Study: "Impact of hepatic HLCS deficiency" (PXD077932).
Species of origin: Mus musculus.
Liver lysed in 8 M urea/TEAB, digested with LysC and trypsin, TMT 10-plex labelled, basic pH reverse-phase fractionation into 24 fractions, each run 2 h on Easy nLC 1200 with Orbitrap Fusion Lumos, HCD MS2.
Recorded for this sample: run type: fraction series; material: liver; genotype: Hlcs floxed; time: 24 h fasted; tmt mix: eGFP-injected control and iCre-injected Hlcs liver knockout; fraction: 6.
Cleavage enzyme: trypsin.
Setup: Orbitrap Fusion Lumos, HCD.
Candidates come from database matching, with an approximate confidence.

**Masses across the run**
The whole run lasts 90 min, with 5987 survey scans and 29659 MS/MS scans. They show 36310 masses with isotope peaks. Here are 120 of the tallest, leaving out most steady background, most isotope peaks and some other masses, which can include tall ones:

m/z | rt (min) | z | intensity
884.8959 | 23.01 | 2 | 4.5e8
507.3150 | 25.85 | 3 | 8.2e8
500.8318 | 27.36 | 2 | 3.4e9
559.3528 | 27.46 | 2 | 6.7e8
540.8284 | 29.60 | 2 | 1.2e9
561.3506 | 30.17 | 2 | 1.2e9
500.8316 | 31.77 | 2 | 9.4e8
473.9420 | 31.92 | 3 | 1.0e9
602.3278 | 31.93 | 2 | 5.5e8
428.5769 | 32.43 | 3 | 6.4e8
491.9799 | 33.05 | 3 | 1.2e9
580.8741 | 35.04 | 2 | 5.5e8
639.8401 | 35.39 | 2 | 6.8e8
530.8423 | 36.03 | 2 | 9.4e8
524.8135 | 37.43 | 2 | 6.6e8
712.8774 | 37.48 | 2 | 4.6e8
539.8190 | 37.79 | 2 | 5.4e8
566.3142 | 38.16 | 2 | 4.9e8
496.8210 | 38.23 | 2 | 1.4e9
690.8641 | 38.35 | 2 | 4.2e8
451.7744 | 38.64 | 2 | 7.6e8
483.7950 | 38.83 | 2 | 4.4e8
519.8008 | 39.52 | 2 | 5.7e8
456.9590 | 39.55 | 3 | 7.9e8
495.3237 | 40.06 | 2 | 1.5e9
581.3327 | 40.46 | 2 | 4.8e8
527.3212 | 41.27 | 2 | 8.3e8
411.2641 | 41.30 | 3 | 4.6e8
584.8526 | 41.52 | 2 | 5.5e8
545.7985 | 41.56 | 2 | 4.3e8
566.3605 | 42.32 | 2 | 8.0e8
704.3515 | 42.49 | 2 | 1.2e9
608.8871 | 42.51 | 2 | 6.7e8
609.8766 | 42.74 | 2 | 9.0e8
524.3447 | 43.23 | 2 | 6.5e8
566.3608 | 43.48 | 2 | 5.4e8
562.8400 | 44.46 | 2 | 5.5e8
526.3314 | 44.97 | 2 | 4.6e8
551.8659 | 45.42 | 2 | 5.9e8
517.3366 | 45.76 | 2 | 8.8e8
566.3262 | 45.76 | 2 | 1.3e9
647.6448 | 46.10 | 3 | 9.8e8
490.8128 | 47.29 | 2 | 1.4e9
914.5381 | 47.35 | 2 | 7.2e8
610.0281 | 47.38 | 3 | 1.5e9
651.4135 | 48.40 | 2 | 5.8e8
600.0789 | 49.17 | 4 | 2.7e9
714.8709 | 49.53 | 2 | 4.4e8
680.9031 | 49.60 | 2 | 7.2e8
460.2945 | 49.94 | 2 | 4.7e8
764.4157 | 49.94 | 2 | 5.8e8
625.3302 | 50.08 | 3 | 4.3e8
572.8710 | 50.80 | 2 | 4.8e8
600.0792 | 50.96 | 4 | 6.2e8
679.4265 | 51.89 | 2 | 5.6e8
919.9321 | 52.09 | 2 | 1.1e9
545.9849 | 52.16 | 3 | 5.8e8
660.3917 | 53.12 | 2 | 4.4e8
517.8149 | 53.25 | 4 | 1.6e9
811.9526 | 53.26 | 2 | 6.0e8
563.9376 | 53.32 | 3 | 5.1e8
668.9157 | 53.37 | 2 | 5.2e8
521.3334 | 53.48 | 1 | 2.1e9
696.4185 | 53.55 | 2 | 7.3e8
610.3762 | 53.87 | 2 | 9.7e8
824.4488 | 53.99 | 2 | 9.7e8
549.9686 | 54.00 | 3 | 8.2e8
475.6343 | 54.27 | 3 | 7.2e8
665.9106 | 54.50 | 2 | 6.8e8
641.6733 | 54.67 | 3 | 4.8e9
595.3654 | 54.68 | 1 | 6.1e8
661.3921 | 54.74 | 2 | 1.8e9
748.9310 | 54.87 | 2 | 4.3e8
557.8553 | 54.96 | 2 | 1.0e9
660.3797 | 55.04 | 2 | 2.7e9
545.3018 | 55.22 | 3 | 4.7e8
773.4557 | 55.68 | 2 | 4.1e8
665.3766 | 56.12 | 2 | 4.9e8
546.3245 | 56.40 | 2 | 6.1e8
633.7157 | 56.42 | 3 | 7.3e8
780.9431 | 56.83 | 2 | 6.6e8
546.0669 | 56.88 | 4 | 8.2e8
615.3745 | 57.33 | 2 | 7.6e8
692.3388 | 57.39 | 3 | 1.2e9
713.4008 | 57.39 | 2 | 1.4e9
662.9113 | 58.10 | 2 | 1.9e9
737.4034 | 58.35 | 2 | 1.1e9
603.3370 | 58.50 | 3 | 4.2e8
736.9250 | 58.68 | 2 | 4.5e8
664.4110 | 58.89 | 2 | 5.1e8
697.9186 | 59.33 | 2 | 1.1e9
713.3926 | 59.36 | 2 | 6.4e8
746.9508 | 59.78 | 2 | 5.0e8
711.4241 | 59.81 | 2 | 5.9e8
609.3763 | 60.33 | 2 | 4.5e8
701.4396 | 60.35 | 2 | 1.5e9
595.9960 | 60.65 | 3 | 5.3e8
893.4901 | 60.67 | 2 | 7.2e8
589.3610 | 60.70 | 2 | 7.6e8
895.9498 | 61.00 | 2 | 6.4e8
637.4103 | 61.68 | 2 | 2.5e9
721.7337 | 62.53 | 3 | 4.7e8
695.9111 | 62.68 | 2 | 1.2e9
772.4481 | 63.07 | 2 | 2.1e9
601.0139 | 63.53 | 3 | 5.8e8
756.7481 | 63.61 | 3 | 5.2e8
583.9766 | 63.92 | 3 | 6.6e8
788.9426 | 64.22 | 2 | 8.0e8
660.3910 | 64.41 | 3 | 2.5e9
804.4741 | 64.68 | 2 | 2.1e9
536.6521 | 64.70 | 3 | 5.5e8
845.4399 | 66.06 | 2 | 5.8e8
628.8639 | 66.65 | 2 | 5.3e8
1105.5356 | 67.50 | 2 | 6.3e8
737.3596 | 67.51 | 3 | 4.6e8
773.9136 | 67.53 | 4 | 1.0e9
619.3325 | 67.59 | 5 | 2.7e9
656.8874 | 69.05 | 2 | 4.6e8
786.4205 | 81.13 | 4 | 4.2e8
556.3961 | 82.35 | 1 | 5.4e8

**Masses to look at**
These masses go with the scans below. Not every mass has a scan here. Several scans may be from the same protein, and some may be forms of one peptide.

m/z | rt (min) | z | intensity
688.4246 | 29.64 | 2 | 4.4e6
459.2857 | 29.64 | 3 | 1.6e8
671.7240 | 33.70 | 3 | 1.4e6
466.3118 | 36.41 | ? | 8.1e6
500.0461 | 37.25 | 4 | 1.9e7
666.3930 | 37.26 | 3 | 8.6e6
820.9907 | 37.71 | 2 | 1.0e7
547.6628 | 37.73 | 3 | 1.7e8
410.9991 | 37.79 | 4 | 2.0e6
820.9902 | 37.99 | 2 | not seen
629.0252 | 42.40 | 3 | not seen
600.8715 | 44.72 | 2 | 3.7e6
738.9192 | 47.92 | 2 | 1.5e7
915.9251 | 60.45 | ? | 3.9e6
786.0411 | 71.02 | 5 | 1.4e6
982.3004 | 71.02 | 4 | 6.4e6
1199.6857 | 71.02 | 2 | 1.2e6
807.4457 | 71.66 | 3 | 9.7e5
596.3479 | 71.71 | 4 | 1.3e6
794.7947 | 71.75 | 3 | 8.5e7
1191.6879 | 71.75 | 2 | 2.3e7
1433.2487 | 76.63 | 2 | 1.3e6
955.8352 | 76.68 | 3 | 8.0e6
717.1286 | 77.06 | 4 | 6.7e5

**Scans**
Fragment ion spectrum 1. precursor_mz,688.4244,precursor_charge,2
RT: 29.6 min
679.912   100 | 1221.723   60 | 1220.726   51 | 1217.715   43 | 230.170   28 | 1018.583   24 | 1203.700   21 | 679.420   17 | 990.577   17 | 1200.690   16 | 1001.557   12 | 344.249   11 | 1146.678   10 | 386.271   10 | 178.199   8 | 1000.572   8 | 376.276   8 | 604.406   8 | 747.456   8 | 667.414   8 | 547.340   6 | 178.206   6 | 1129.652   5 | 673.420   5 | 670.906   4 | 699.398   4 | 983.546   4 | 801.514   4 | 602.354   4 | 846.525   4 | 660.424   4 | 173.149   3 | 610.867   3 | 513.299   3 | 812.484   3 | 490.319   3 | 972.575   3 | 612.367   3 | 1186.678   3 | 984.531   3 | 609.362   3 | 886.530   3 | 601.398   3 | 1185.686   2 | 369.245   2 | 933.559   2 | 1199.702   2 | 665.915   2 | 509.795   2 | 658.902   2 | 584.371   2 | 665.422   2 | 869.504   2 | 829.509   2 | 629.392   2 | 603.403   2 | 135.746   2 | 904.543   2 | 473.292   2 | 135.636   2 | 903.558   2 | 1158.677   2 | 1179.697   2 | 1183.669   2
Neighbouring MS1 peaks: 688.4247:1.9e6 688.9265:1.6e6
Top hit: (tmt)-RGSVSLGNK(tmt) (confident)
Protein: Sorbitol dehydrogenase (Sord, Q64442)
Identified fragments: 230.170 -> whole tag | 376.276 -> y1 | 386.271 -> b1 | 473.292 -> y2-NH3 | 490.319 -> y2 | 513.299 -> b3-NH3 | 547.340 -> y3 | 601.398 -> a4 | 612.367 -> b4-NH3 | 629.392 -> b4 | 660.424 -> y4 | 679.420 -> precursor-H2O++ | 679.912 -> precursor-NH3++ | 699.398 -> b5-NH3 | 747.456 -> y5 | 801.514 -> a6 | 812.484 -> b6-NH3 | 829.509 -> b6 | 846.525 -> y6 | 869.504 -> b7-NH3 | 886.530 -> b7 | 933.559 -> y7 | 972.575 -> y8-H2O | 983.546 -> b8-NH3 | 990.577 -> y8 | 1000.572 -> b8

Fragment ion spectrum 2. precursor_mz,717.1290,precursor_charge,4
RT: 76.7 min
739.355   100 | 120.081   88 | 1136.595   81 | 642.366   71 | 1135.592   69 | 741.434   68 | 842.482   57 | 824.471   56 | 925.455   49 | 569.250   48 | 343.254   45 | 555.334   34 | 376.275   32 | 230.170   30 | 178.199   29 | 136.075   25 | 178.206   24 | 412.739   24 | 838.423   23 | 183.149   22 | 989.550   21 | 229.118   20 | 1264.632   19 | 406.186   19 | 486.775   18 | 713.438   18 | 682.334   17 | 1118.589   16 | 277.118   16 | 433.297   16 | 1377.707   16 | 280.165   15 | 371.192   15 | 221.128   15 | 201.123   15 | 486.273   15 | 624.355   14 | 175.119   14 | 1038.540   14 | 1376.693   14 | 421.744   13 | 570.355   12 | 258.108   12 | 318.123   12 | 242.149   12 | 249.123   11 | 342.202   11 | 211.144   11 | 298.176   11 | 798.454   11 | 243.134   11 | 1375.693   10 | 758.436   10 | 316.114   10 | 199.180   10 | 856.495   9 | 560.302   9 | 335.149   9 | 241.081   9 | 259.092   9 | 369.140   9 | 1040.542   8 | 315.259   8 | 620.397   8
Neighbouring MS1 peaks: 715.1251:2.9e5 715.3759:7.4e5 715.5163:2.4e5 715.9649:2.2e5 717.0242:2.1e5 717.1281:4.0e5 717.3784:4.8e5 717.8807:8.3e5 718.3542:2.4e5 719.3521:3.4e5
Top hit: (tmt)-LPDSVTFEEGALIEPLSVGIYAC(cam)R (confident)
Protein: Sorbitol dehydrogenase (Sord, Q64442)
Identified fragments: 120.081 -> imm(F) | 136.075 -> imm(Y) | 175.119 -> y1 | 183.149 -> int PL-CO | 201.123 -> int VT | 211.144 -> int PL | 221.128 -> int TF-CO | 230.170 -> whole tag | 241.081 -> int EE-H2O | 242.149 -> int GAL | 243.134 -> int IE | 249.123 -> int TF | 258.108 -> int EGA | 259.092 -> int EE | 277.118 -> int FE | 280.165 -> int PLS-H2O | 298.176 -> int PLS | 315.259 -> a1 | 316.114 -> int EEG | 318.123 -> y2-NH3 | 335.149 -> y2 | 343.254 -> b1 | 371.192 -> int EGAL | 406.186 -> y3 | 555.334 -> b3 | 569.250 -> y4 | 624.355 -> b4-H2O | 642.366 -> b4 | 682.334 -> y5 | 713.438 -> a5 | 739.355 -> y6 | 741.434 -> b5 | 824.471 -> b6-H2O | 838.423 -> y7 | 842.482 -> b6 | 925.455 -> y8 | 989.550 -> b7 | 1038.540 -> y9 | 1118.589 -> b8 | 1135.592 -> y10 | 1136.595 -> y10 13C | 1264.632 -> y11 | 1375.693 -> b11 | 1376.693 -> b11 13C | 1377.707 -> y12

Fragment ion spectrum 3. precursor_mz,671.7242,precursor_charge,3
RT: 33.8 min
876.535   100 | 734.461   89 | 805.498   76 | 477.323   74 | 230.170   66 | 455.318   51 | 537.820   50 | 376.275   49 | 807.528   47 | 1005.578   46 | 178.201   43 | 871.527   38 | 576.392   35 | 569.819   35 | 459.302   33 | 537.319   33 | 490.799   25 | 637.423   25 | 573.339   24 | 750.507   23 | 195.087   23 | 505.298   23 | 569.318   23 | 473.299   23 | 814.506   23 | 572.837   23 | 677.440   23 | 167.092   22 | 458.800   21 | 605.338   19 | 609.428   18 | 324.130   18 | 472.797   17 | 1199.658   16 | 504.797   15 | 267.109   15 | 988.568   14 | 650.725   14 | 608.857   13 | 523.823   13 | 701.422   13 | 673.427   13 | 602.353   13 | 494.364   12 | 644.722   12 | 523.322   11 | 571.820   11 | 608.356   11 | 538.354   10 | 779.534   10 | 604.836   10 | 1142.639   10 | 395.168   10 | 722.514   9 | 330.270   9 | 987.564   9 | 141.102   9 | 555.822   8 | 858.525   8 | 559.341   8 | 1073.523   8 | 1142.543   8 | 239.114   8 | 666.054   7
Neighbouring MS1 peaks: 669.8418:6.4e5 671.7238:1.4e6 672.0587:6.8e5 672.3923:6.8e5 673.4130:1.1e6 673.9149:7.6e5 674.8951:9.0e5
Top hit: K(tmt)PM(ox)VLGHEAAGTVTK(tmt) (probable); alternatively (tmt)-KPM(ox)VLGHEAAGTVTK(tmt) (unlikely)
These differ only in where the modification sits.
Protein: Sorbitol dehydrogenase (Sord, Q64442)
Identified fragments (first sequence): 167.092 -> int GH-CO | 195.087 -> int GH | 230.170 -> whole tag | 239.114 -> int HE-CO | 267.109 -> int HE | 324.130 -> int GHE | 330.270 -> a1 | 376.275 -> y1 | 395.168 -> int GHEA | 455.318 -> b2 | 477.323 -> y2 | 504.797 -> b7++ | 538.354 -> b3-CH4SO | 569.318 -> b8++ | 571.820 -> y9++ | 576.392 -> y3 | 602.353 -> b3 | 604.836 -> b9++ | 637.423 -> b4-CH4SO | 666.054 -> precursor-NH3+++ | 673.427 -> a4 | 677.440 -> y4 | 701.422 -> b4 | 734.461 -> y5 | 750.507 -> b5-CH4SO | 805.498 -> y6 | 807.528 -> b6-CH4SO | 814.506 -> b5 | 858.525 -> y7-H2O | 871.527 -> b6 | 876.535 -> y7 | 987.564 -> y8-H2O | 1005.578 -> y8 | 1142.639 -> y9 | 1199.658 -> y10

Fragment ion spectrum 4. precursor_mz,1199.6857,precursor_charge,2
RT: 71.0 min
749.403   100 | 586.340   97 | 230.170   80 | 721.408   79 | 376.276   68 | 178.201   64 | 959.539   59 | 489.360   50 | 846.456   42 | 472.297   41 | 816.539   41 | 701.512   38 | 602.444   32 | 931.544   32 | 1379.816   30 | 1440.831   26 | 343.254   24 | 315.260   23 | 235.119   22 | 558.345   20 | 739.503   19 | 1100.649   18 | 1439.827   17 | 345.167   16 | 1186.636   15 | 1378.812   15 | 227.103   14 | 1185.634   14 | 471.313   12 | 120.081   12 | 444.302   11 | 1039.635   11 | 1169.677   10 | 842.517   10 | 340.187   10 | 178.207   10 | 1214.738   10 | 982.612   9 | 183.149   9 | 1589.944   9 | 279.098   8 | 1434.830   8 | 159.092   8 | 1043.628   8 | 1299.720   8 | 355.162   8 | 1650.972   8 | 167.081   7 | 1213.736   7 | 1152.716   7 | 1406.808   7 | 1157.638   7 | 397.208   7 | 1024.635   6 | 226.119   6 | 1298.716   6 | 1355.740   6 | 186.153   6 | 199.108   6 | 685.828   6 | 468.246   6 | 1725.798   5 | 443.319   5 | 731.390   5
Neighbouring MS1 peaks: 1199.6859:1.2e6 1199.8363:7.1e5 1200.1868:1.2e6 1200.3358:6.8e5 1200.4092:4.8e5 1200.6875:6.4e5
Top hit: (tmt)-LENYPIPELGP(ox)NDVLLK(tmt) (likely)
Protein: Sorbitol dehydrogenase (Sord, Q64442), if the peptide is right
Identified fragments: 199.108 -> int PE-CO | 227.103 -> int PE | 230.170 -> whole tag | 315.260 -> a1 | 340.187 -> int IPE | 343.254 -> b1 | 376.276 -> y1 | 397.208 -> int PELG | 444.302 -> a2 | 472.297 -> b2 | 489.360 -> y2 | 558.345 -> a3 | 586.340 -> b3 | 602.444 -> y3 | 701.512 -> y4 | 721.408 -> a4 | 731.390 -> b4-H2O | 749.403 -> b4 | 816.539 -> y5 | 846.456 -> b5 | 931.544 -> a6 | 959.539 -> b6 | 1043.628 -> y7 | 1100.649 -> y8 | 1157.638 -> a8 | 1185.634 -> b8 | 1186.636 -> b8 13C | 1213.736 -> y9 | 1214.738 -> y9 13C | 1298.716 -> b9 | 1299.720 -> b9 13C | 1355.740 -> b10 | 1439.827 -> y11 | 1440.831 -> y11 13C

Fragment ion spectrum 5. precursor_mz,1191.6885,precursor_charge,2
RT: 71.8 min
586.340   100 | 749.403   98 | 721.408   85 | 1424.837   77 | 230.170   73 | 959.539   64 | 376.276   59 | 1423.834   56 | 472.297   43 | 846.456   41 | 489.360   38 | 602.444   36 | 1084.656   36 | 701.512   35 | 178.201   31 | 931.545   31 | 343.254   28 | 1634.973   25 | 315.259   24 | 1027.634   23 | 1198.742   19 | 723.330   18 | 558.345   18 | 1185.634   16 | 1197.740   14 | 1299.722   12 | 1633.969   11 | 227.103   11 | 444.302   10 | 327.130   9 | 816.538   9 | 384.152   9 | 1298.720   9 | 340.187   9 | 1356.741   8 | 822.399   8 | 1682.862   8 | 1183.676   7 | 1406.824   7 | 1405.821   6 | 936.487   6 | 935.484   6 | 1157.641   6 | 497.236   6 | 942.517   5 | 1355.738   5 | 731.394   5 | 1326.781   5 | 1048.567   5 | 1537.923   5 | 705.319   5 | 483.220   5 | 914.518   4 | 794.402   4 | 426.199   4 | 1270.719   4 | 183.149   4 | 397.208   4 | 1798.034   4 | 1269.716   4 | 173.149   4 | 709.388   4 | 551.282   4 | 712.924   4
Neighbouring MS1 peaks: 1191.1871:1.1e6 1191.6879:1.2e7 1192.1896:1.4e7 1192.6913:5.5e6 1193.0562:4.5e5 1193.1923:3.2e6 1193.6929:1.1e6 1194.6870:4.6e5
Top hit: (tmt)-LENYPIPELGPNDVLLK(tmt) (confident)
Protein: Sorbitol dehydrogenase (Sord, Q64442)
Identified fragments: 227.103 -> int PE | 230.170 -> whole tag | 315.259 -> a1 | 327.130 -> int PND | 340.187 -> int IPE | 343.254 -> b1 | 376.276 -> y1 | 384.152 -> int GPND | 397.208 -> int PELG | 426.199 -> int PNDV | 444.302 -> a2 | 472.297 -> b2 | 489.360 -> y2 | 558.345 -> a3 | 586.340 -> b3 | 602.444 -> y3 | 701.512 -> y4 | 721.408 -> a4 | 731.394 -> b4-H2O | 749.403 -> b4 | 816.538 -> y5 | 846.456 -> b5 | 931.545 -> a6 | 942.517 -> b6-NH3 | 959.539 -> b6 | 1027.634 -> y7 | 1084.656 -> y8 | 1157.641 -> a8 | 1185.634 -> b8 | 1197.740 -> y9 | 1198.742 -> y9 13C | 1270.719 -> a9 | 1298.720 -> b9 | 1299.722 -> b9 13C | 1326.781 -> y10 | 1355.738 -> b10 | 1356.741 -> b10 13C | 1405.821 -> y11-H2O | 1406.824 -> y11-H2O 13C | 1423.834 -> y11 | 1424.837 -> y11 13C | 1633.969 -> y13

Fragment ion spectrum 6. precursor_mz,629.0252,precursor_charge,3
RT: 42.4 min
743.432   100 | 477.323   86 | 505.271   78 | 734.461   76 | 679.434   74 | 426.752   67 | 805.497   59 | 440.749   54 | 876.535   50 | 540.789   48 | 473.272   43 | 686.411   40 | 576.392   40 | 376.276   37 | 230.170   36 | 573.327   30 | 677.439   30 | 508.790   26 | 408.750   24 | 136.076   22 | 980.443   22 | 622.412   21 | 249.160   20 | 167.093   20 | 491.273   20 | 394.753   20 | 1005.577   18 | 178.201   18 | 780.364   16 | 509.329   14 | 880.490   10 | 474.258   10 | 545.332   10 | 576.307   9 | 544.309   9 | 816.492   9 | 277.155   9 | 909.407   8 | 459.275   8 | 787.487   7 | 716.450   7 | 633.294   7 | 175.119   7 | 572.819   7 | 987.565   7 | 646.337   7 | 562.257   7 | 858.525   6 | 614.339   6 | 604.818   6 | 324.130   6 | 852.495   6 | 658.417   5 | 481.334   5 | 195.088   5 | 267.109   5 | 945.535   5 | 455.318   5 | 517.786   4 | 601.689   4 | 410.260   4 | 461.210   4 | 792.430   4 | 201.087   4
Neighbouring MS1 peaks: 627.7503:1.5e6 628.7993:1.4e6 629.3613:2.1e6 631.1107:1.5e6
Relative to scan 3, this peptide measures about 128.10 Da lighter. Recurring here: that scan's y1, y2, y3, y4, y5, y6, y7 and y8. Shifted by that mass, divided by the ion's charge: scan 3's b3 to 474.258 (b2 here), b4 to 573.327 (b3 here), b5 to 686.411 (b4 here), b6 to 743.432 (b5 here), b7++ to 440.749 (b6++ here).
Top hit: (tmt)-PM(ox)VLGHEAAGTVTK(tmt) (probable)
Protein: Sorbitol dehydrogenase (Sord, Q64442)
Identified fragments: 167.093 -> int GH-CO | 195.088 -> int GH | 201.087 -> int EA | 230.170 -> whole tag | 267.109 -> int HE | 324.130 -> int GHE | 376.276 -> y1 | 410.260 -> b2-CH4SO | 440.749 -> b6++ | 474.258 -> b2 | 477.323 -> y2 | 505.271 -> b7++ | 509.329 -> b3-CH4SO | 540.789 -> b8++ | 545.332 -> a3 | 573.327 -> b3 | 576.307 -> b9++ | 576.392 -> y3 | 604.818 -> b10++ | 622.412 -> b4-CH4SO | 646.337 -> b11-H2O++ | 658.417 -> a4 | 677.439 -> y4 | 679.434 -> b5-CH4SO | 686.411 -> b4 | 716.450 -> y5-H2O | 734.461 -> y5 | 743.432 -> b5 | 787.487 -> y6-H2O | 805.497 -> y6 | 816.492 -> b6-CH4SO | 852.495 -> a6 | 858.525 -> y7-H2O | 876.535 -> y7 | 880.490 -> b6 | 945.535 -> b7-CH4SO | 987.565 -> y8-H2O | 1005.577 -> y8

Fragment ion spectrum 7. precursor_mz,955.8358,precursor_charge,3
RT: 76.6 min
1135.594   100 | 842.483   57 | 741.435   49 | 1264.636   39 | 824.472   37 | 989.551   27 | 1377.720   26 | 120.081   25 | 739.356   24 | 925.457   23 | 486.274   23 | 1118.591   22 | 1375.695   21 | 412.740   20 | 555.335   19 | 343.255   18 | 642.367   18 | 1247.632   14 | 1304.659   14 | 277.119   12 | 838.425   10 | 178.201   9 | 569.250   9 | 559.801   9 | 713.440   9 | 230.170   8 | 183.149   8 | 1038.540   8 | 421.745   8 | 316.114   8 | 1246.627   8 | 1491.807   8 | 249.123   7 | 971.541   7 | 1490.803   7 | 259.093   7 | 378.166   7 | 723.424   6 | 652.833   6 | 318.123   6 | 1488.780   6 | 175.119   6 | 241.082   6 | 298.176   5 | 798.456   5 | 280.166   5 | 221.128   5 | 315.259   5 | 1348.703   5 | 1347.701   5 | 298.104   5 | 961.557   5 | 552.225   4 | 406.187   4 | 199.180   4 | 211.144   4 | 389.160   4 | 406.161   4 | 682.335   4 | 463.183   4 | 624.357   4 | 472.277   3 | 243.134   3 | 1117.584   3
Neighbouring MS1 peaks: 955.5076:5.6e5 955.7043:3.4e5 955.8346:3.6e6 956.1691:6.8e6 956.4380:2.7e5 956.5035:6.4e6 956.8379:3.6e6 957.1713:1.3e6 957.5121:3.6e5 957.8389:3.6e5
The same neutral mass as scan 2, at another charge and at about the same time. Shared peaks include scan 2's y5, y6, y7, y8, y9, y10, y11 and y12.
Top hit: (tmt)-LPDSVTFEEGALIEPLSVGIYAC(cam)R (confident)
Protein: Sorbitol dehydrogenase (Sord, Q64442)
Identified fragments: 120.081 -> imm(F) | 175.119 -> y1 | 183.149 -> int PL-CO | 211.144 -> int PL | 221.128 -> int TF-CO | 230.170 -> whole tag | 241.082 -> int EE-H2O | 243.134 -> int IE | 249.123 -> int TF | 259.093 -> int EE | 277.119 -> int FE | 280.166 -> int PLS-H2O | 298.104 -> int EEG-H2O | 298.176 -> int PLS | 315.259 -> a1 | 316.114 -> int EEG | 318.123 -> y2-NH3 | 343.255 -> b1 | 378.166 -> int TFE | 389.160 -> y3-NH3 | 406.161 -> int FEE | 406.187 -> y3 | 463.183 -> int FEEG | 552.225 -> y4-NH3 | 555.335 -> b3 | 569.250 -> y4 | 624.357 -> b4-H2O | 642.367 -> b4 | 682.335 -> y5 | 713.440 -> a5 | 723.424 -> b5-H2O | 739.356 -> y6 | 741.435 -> b5 | 824.472 -> b6-H2O | 838.425 -> y7 | 842.483 -> b6 | 925.457 -> y8 | 961.557 -> a7 | 971.541 -> b7-H2O | 989.551 -> b7 | 1038.540 -> y9 | 1117.584 -> y10-H2O | 1118.591 -> b8 | 1135.594 -> y10 | 1246.627 -> y11-H2O | 1247.632 -> b9 | 1264.636 -> y11 | 1304.659 -> b10 | 1347.701 -> a11 | 1348.703 -> a11 13C | 1375.695 -> b11 | 1377.720 -> y12 | 1488.780 -> b12 | 1490.803 -> y13 | 1491.807 -> y13 13C

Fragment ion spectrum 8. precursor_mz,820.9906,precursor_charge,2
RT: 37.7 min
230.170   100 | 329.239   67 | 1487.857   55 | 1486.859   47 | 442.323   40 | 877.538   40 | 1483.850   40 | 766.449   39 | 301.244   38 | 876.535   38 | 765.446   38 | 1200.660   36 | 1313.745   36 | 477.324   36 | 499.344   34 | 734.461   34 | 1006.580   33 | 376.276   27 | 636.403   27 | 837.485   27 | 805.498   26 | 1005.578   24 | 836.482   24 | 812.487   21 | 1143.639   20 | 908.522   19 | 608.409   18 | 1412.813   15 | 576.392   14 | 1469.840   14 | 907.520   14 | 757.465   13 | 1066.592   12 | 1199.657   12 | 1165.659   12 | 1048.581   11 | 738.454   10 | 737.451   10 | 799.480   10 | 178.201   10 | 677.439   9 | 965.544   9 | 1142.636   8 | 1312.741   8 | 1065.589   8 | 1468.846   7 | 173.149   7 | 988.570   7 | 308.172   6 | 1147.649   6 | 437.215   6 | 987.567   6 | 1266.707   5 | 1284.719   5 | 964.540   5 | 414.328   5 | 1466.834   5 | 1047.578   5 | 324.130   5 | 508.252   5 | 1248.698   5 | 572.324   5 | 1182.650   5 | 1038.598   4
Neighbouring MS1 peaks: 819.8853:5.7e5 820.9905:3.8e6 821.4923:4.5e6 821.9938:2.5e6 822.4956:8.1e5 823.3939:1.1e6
Compared with scan 6, this peptide measures about 244.09 Da lighter. The peaks in common include scan 6's y1, y2, y3, y4, y5, y6, y7 and y8. Shifted by that mass: scan 6's b3 to 329.239 (b1 here), b4 to 442.323 (b2 here), b5 to 499.344 (b3 here), b6 to 636.403 (b4 here).
Top hit: (tmt)-VLGHEAAGTVTK(tmt) (confident)
Protein: Sorbitol dehydrogenase (Sord, Q64442)
Identified fragments: 230.170 -> whole tag | 301.244 -> a1 | 308.172 -> int LGH | 324.130 -> int GHE | 329.239 -> b1 | 376.276 -> y1 | 414.328 -> a2 | 437.215 -> int LGHE | 442.323 -> b2 | 477.324 -> y2 | 499.344 -> b3 | 576.392 -> y3 | 608.409 -> a4 | 636.403 -> b4 | 677.439 -> y4 | 734.461 -> y5 | 737.451 -> a5 | 765.446 -> b5 | 805.498 -> y6 | 836.482 -> b6 | 876.535 -> y7 | 877.538 -> y7 13C | 907.520 -> b7 | 964.540 -> b8 | 987.567 -> y8-H2O | 988.570 -> y8-H2O 13C | 1005.578 -> y8 | 1047.578 -> b9-H2O | 1065.589 -> b9 | 1142.636 -> y9 | 1199.657 -> y10 | 1312.741 -> y11

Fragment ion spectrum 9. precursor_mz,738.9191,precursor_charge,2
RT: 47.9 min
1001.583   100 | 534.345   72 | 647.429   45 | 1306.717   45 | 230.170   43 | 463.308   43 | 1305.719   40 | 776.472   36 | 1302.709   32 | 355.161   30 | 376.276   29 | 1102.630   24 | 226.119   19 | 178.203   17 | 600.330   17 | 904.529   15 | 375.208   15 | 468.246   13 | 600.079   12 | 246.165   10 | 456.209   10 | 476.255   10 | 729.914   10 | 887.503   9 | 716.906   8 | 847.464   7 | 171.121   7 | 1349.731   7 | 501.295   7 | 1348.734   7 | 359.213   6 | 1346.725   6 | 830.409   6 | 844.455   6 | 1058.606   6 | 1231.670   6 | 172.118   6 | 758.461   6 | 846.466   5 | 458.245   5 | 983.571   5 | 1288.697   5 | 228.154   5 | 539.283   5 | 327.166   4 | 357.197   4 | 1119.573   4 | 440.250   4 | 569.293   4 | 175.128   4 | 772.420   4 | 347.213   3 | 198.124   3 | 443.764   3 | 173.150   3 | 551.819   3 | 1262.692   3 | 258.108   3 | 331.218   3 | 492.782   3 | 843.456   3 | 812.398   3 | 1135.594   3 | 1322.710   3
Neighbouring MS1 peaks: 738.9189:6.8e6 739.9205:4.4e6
Top hit: not identified

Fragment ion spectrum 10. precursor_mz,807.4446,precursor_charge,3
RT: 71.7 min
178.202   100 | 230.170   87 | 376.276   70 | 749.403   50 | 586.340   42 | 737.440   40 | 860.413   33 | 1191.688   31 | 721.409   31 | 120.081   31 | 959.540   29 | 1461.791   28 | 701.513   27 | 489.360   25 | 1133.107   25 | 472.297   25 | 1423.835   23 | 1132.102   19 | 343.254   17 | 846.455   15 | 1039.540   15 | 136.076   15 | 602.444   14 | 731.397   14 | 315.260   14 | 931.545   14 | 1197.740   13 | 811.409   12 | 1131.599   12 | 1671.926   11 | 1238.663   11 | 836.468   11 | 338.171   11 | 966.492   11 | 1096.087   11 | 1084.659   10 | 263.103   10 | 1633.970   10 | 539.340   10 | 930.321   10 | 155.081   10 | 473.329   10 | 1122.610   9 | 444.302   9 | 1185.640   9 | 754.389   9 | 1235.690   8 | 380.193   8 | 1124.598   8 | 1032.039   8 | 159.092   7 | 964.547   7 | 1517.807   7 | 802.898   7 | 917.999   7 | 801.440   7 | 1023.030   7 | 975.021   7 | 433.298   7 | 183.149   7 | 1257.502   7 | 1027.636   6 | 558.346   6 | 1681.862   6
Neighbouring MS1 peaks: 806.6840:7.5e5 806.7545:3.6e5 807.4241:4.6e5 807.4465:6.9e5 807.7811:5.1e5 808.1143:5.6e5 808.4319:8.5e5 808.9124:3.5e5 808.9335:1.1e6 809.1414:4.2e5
Relative to scan 5, this peptide measures about 37.95 Da heavier. Shared peaks include scan 5's b6, y1, y2, y3, y4, y7, y8 and y9. Moved by the same mass: scan 5's y11 to 1461.791, y13 to 1671.926.
Top hit: (tmt)-LENYPIPELGPNDVLLK(tmt) plus a calcium ion in place of two protons (+37.947 Da), site not determined (probable)
Protein: Sorbitol dehydrogenase (Sord, Q64442)
Identified fragments: 136.076 -> imm(Y) | 155.081 -> int GP | 230.170 -> whole tag | 315.260 -> a1 | 343.254 -> b1 | 376.276 -> y1 | 444.302 -> a2 | 472.297 -> b2 | 489.360 -> y2 | 558.346 -> a3 | 586.340 -> b3 | 602.444 -> y3 | 701.513 -> y4 | 721.409 -> a4 | 731.397 -> y11++ | 749.403 -> b4 | 801.440 -> precursor-H2O+++ | 836.468 -> y13++ | 846.455 -> b5 | 917.999 -> y14++ | 931.545 -> a6 | 959.540 -> b6 | 975.021 -> y15++ | 1027.636 -> y7 | 1039.540 -> y16++ | 1084.659 -> y8 | 1197.740 -> y9 | 1461.791 -> y11 | 1671.926 -> y13

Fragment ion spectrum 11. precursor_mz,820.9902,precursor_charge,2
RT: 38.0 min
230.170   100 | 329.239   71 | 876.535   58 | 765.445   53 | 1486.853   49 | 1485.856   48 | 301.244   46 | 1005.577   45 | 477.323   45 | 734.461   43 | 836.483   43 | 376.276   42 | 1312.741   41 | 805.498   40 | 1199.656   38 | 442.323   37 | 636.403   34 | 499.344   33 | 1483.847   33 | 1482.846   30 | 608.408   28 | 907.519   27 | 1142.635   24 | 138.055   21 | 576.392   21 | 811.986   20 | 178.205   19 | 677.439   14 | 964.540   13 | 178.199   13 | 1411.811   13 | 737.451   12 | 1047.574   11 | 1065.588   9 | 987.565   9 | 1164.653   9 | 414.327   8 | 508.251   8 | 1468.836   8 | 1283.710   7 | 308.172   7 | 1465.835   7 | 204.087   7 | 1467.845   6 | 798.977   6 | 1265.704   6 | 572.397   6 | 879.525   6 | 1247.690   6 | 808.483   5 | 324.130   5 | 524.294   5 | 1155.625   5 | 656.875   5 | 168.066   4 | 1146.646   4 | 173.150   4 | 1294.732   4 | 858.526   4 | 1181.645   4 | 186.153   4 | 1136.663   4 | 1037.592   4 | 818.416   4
The same precursor as scan 8 and at about the same time. Shared peaks include that scan's y4, y5, y6, y7, y8, y9, y10 and y11.
Top hit: (tmt)-VLGHEAAGTVTK(tmt) (confident)
Protein: Sorbitol dehydrogenase (Sord, Q64442)
Identified fragments: 230.170 -> whole tag | 301.244 -> a1 | 308.172 -> int LGH | 324.130 -> int GHE | 329.239 -> b1 | 376.276 -> y1 | 414.327 -> a2 | 442.323 -> b2 | 477.323 -> y2 | 499.344 -> b3 | 524.294 -> b9-H2O++ | 576.392 -> y3 | 608.408 -> a4 | 636.403 -> b4 | 656.875 -> y11++ | 677.439 -> y4 | 734.461 -> y5 | 737.451 -> a5 | 765.445 -> b5 | 805.498 -> y6 | 808.483 -> a6 | 811.986 -> precursor-H2O++ | 836.483 -> b6 | 858.526 -> y7-H2O | 876.535 -> y7 | 879.525 -> a7 | 907.519 -> b7 | 964.540 -> b8 | 987.565 -> y8-H2O | 1005.577 -> y8 | 1037.592 -> a9 | 1047.574 -> b9-H2O | 1065.588 -> b9 | 1136.663 -> a10 | 1142.635 -> y9 | 1146.646 -> b10-H2O | 1164.653 -> b10 | 1181.645 -> y10-H2O | 1199.656 -> y10 | 1247.690 -> b11-H2O | 1265.704 -> b11 | 1294.732 -> y11-H2O | 1312.741 -> y11

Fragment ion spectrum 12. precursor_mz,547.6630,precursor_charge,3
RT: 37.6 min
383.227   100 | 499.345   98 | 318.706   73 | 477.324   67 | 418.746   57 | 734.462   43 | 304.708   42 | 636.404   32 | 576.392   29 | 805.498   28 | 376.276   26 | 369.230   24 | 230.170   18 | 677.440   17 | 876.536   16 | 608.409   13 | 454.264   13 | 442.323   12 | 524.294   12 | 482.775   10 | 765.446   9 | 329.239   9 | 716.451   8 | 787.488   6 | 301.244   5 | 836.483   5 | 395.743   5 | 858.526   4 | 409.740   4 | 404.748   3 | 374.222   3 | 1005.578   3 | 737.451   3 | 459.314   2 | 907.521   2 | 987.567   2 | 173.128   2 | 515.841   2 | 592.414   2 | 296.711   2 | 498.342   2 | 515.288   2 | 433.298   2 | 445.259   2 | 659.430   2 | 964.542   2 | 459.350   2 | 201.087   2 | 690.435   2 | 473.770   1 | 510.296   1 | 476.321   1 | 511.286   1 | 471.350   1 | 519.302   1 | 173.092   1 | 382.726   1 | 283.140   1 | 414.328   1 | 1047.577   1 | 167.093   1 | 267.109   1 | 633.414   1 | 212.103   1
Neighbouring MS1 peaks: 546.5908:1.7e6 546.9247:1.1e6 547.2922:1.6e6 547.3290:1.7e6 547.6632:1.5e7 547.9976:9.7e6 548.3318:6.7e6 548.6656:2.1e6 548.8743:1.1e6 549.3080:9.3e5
Same neutral mass as scan 8, at another charge and at about the same time. Recurring here: scan 8's y1, y2, y3, y4, y5, y6, y7 and y8.
Top hit: (tmt)-VLGHEAAGTVTK(tmt) (confident)
Protein: Sorbitol dehydrogenase (Sord, Q64442)
Identified fragments: 173.092 -> int EA-CO | 201.087 -> int EA | 230.170 -> whole tag | 267.109 -> int HE | 301.244 -> a1 | 318.706 -> b4++ | 329.239 -> b1 | 374.222 -> b5-H2O++ | 376.276 -> y1 | 383.227 -> b5++ | 409.740 -> b6-H2O++ | 414.328 -> a2 | 418.746 -> b6++ | 442.323 -> b2 | 445.259 -> b7-H2O++ | 454.264 -> b7++ | 459.314 -> y2-H2O | 471.350 -> a3 | 473.770 -> b8-H2O++ | 477.324 -> y2 | 482.775 -> b8++ | 499.345 -> b3 | 524.294 -> b9-H2O++ | 576.392 -> y3 | 608.409 -> a4 | 636.404 -> b4 | 659.430 -> y4-H2O | 677.440 -> y4 | 716.451 -> y5-H2O | 734.462 -> y5 | 737.451 -> a5 | 765.446 -> b5 | 787.488 -> y6-H2O | 805.498 -> y6 | 836.483 -> b6 | 858.526 -> y7-H2O | 876.536 -> y7 | 907.521 -> b7 | 964.542 -> b8 | 987.567 -> y8-H2O | 1005.578 -> y8 | 1047.577 -> b9-H2O

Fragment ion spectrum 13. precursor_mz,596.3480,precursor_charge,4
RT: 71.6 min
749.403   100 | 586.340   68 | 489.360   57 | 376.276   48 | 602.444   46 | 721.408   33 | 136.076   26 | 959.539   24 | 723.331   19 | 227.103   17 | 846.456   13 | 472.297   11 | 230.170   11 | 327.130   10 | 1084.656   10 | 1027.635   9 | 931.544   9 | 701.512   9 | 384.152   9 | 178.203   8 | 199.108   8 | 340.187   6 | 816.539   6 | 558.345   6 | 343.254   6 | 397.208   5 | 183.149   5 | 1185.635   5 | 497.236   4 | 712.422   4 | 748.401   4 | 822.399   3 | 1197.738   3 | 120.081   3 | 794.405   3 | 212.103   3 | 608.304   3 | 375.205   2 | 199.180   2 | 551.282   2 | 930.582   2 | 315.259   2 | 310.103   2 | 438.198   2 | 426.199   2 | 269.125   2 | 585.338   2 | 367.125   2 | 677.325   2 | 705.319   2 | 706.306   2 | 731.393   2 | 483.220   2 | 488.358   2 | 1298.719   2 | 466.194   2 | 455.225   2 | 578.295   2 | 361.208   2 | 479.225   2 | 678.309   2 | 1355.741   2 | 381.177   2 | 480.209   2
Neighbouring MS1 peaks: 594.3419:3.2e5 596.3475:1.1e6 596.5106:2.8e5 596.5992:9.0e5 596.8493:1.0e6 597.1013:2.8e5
The same neutral mass as scan 5, in a different charge state and at about the same time. Recurring here: scan 5's y1, y2, y3, y4, y5, y7, y8 and y9.
Top hit: (tmt)-LENYPIPELGPNDVLLK(tmt) (confident)
Protein: Sorbitol dehydrogenase (Sord, Q64442)
Identified fragments: 136.076 -> imm(Y) | 199.108 -> int PE-CO | 212.103 -> int PN | 227.103 -> int PE | 230.170 -> whole tag | 269.125 -> int GPN | 315.259 -> a1 | 327.130 -> int PND | 340.187 -> int IPE | 343.254 -> b1 | 376.276 -> y1 | 384.152 -> int GPND | 397.208 -> int PELG | 426.199 -> int PNDV | 472.297 -> b2 | 489.360 -> y2 | 558.345 -> a3 | 586.340 -> b3 | 602.444 -> y3 | 608.304 -> int PELGPN | 701.512 -> y4 | 712.422 -> y11++ | 721.408 -> a4 | 731.393 -> b4-H2O | 749.403 -> b4 | 816.539 -> y5 | 846.456 -> b5 | 930.582 -> y6 | 931.544 -> a6 | 959.539 -> b6 | 1027.635 -> y7 | 1084.656 -> y8 | 1185.635 -> b8 | 1197.738 -> y9 | 1298.719 -> b9 | 1355.741 -> b10

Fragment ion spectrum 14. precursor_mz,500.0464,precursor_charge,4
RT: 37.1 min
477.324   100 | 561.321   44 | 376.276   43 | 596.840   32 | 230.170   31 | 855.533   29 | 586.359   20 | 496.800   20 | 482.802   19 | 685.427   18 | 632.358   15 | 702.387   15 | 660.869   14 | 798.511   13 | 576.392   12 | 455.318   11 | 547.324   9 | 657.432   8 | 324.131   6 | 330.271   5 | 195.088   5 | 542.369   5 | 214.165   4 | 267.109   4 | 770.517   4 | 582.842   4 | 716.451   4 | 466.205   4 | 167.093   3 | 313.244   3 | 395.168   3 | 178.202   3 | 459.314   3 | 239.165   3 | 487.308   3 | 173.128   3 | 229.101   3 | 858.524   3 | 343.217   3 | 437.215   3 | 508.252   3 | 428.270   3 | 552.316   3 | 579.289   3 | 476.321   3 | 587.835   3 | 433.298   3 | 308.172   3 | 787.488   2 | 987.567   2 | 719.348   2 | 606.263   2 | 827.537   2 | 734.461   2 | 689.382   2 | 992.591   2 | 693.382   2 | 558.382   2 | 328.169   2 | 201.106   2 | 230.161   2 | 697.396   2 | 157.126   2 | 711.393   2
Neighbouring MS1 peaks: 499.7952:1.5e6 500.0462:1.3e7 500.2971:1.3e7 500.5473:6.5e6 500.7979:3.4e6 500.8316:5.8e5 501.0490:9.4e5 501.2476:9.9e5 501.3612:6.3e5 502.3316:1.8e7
Against scan 3, the neutral mass is about 15.99 Da lighter. Shared peaks include that scan's b2, y1, y2, y3 and y5. Shifted by that mass, divided by the ion's charge: scan 3's b3 to 586.359, b4 to 685.427, b5 to 798.511, b6 to 855.533, b7++ to 496.800.
Top hit: K(tmt)PMVLGHEAAGTVTK(tmt) (probable); alternatively (tmt)-KPMVLGHEAAGTVTK(tmt) (unlikely)
These differ only in where the modification sits.
Protein: Sorbitol dehydrogenase (Sord, Q64442)
Identified fragments (first sequence): 167.093 -> int GH-CO | 195.088 -> int GH | 201.106 -> int PM-CO | 229.101 -> int PM | 230.161 -> y2-H2O++ | 230.170 -> whole tag | 239.165 -> y2++ | 267.109 -> int HE | 308.172 -> int LGH | 324.131 -> int GHE | 328.169 -> int PMV | 330.271 -> a1 | 343.217 -> b4++ | 376.276 -> y1 | 395.168 -> int GHEA | 428.270 -> b6++ | 437.215 -> int LGHE | 455.318 -> b2 | 459.314 -> y2-H2O | 477.324 -> y2 | 496.800 -> b7++ | 552.316 -> b8-H2O++ | 558.382 -> y3-H2O | 561.321 -> b8++ | 576.392 -> y3 | 586.359 -> b3 | 587.835 -> b9-H2O++ | 596.840 -> b9++ | 632.358 -> b10++ | 657.432 -> a4 | 660.869 -> b11++ | 685.427 -> b4 | 702.387 -> b12-H2O++ | 711.393 -> b12++ | 716.451 -> y5-H2O | 734.461 -> y5 | 770.517 -> a5 | 787.488 -> y6-H2O | 798.511 -> b5 | 827.537 -> a6 | 855.533 -> b6 | 858.524 -> y7-H2O | 987.567 -> y8-H2O | 992.591 -> b7

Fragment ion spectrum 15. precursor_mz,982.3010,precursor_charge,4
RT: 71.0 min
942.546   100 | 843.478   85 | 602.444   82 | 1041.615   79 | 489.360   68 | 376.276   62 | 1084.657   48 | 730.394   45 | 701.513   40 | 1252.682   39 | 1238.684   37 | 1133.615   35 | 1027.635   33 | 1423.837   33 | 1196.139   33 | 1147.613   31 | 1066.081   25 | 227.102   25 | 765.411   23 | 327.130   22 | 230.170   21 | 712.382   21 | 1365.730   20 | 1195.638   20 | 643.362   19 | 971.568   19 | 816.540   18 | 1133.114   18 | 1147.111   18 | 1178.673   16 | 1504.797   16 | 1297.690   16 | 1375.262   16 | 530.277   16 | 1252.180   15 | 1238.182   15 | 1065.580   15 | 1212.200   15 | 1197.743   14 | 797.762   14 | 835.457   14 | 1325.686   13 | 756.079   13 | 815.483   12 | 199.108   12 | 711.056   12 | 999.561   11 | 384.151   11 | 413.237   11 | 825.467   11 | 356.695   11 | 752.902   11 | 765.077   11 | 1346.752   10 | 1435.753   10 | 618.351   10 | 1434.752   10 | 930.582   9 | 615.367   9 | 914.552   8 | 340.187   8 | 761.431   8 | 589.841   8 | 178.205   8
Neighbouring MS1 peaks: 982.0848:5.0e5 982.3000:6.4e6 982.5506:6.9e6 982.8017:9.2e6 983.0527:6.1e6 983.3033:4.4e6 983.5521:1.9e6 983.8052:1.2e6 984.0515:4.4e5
Relative to scan 13, the neutral mass is about 1543.81 Da heavier. The peaks in common include scan 13's y2, y3, y4, y5, y6, y7, y8 and y9.
Top hit: (tmt)-GENLSLVVHGPGDIRLENYPIPELGPNDVLLK(tmt) (confident)
Protein: Sorbitol dehydrogenase (Sord, Q64442)
Identified fragments: 199.108 -> int PE-CO | 227.102 -> int PE | 230.170 -> whole tag | 327.130 -> int PND | 340.187 -> int IPE | 376.276 -> y1 | 384.151 -> int GPND | 489.360 -> y2 | 530.277 -> b3 | 589.841 -> b9++ | 602.444 -> y3 | 615.367 -> a4 | 618.351 -> b10++ | 643.362 -> b4 | 701.513 -> y4 | 712.382 -> b5-H2O | 730.394 -> b5 | 752.902 -> b13++ | 765.077 -> b19+++ | 765.411 -> b19+++ 13C | 815.483 -> a6 | 816.540 -> y5 | 825.467 -> b6-H2O | 843.478 -> b6 | 914.552 -> a7 | 930.582 -> y6 | 942.546 -> b7 | 999.561 -> b17-H2O++ | 1027.635 -> y7 | 1041.615 -> b8 | 1065.580 -> b18++ | 1066.081 -> b18++ 13C | 1084.657 -> y8 | 1147.111 -> b19++ | 1147.613 -> b19++ 13C | 1178.673 -> b9 | 1195.638 -> b20++ | 1196.139 -> b20++ 13C | 1197.743 -> y9 | 1252.180 -> b21++ | 1252.682 -> b21++ 13C | 1423.837 -> y11 | 1504.797 -> b13

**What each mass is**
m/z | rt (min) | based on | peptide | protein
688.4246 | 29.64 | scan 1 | (tmt)-RGSVSLGNK(tmt) | Sord
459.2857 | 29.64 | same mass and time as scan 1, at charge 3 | (tmt)-RGSVSLGNK(tmt) | Sord
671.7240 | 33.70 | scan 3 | K(tmt)PM(ox)VLGHEAAGTVTK(tmt) (site uncertain) | Sord
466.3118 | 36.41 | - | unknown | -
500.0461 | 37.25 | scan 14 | K(tmt)PMVLGHEAAGTVTK(tmt) (site uncertain) | Sord
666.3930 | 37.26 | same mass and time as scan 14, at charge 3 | K(tmt)PMVLGHEAAGTVTK(tmt) (site uncertain) | Sord
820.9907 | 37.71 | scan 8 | (tmt)-VLGHEAAGTVTK(tmt) | Sord
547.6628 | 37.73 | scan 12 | (tmt)-VLGHEAAGTVTK(tmt) | Sord
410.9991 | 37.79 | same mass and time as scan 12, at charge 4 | (tmt)-VLGHEAAGTVTK(tmt) | Sord
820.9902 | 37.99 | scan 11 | (tmt)-VLGHEAAGTVTK(tmt) | Sord
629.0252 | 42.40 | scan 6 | (tmt)-PM(ox)VLGHEAAGTVTK(tmt) | Sord
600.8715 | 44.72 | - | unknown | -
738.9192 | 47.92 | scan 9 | unknown | -
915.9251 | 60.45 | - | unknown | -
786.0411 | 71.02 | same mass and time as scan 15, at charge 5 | (tmt)-GENLSLVVHGPGDIRLENYPIPELGPNDVLLK(tmt) | Sord
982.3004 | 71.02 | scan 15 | (tmt)-GENLSLVVHGPGDIRLENYPIPELGPNDVLLK(tmt) | Sord
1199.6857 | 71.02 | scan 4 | (tmt)-LENYPIPELGP(ox)NDVLLK(tmt) (uncertain) | Sord, if the peptide is right
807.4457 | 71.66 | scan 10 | (tmt)-LENYPIPELGPNDVLLK(tmt) and a calcium ion in place of two protons (+37.947 Da), position not fixed by the fragments | Sord
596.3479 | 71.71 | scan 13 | (tmt)-LENYPIPELGPNDVLLK(tmt) | Sord
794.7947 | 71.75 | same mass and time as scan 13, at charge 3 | (tmt)-LENYPIPELGPNDVLLK(tmt) | Sord
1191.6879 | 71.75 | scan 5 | (tmt)-LENYPIPELGPNDVLLK(tmt) | Sord
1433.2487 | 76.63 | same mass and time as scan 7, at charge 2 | (tmt)-LPDSVTFEEGALIEPLSVGIYAC(cam)R | Sord
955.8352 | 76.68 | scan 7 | (tmt)-LPDSVTFEEGALIEPLSVGIYAC(cam)R | Sord
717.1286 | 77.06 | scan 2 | (tmt)-LPDSVTFEEGALIEPLSVGIYAC(cam)R | Sord

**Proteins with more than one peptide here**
- Scans 1, 2, 3, 5, 6, 7, 8, 10, 11, 12, 13, 14 and 15: 7 peptides of Sorbitol dehydrogenase (Sord, Q64442). These scans cover residues 7-38, 64-78 and 143-175 of its 357 residues. Scan 4 may belong here too.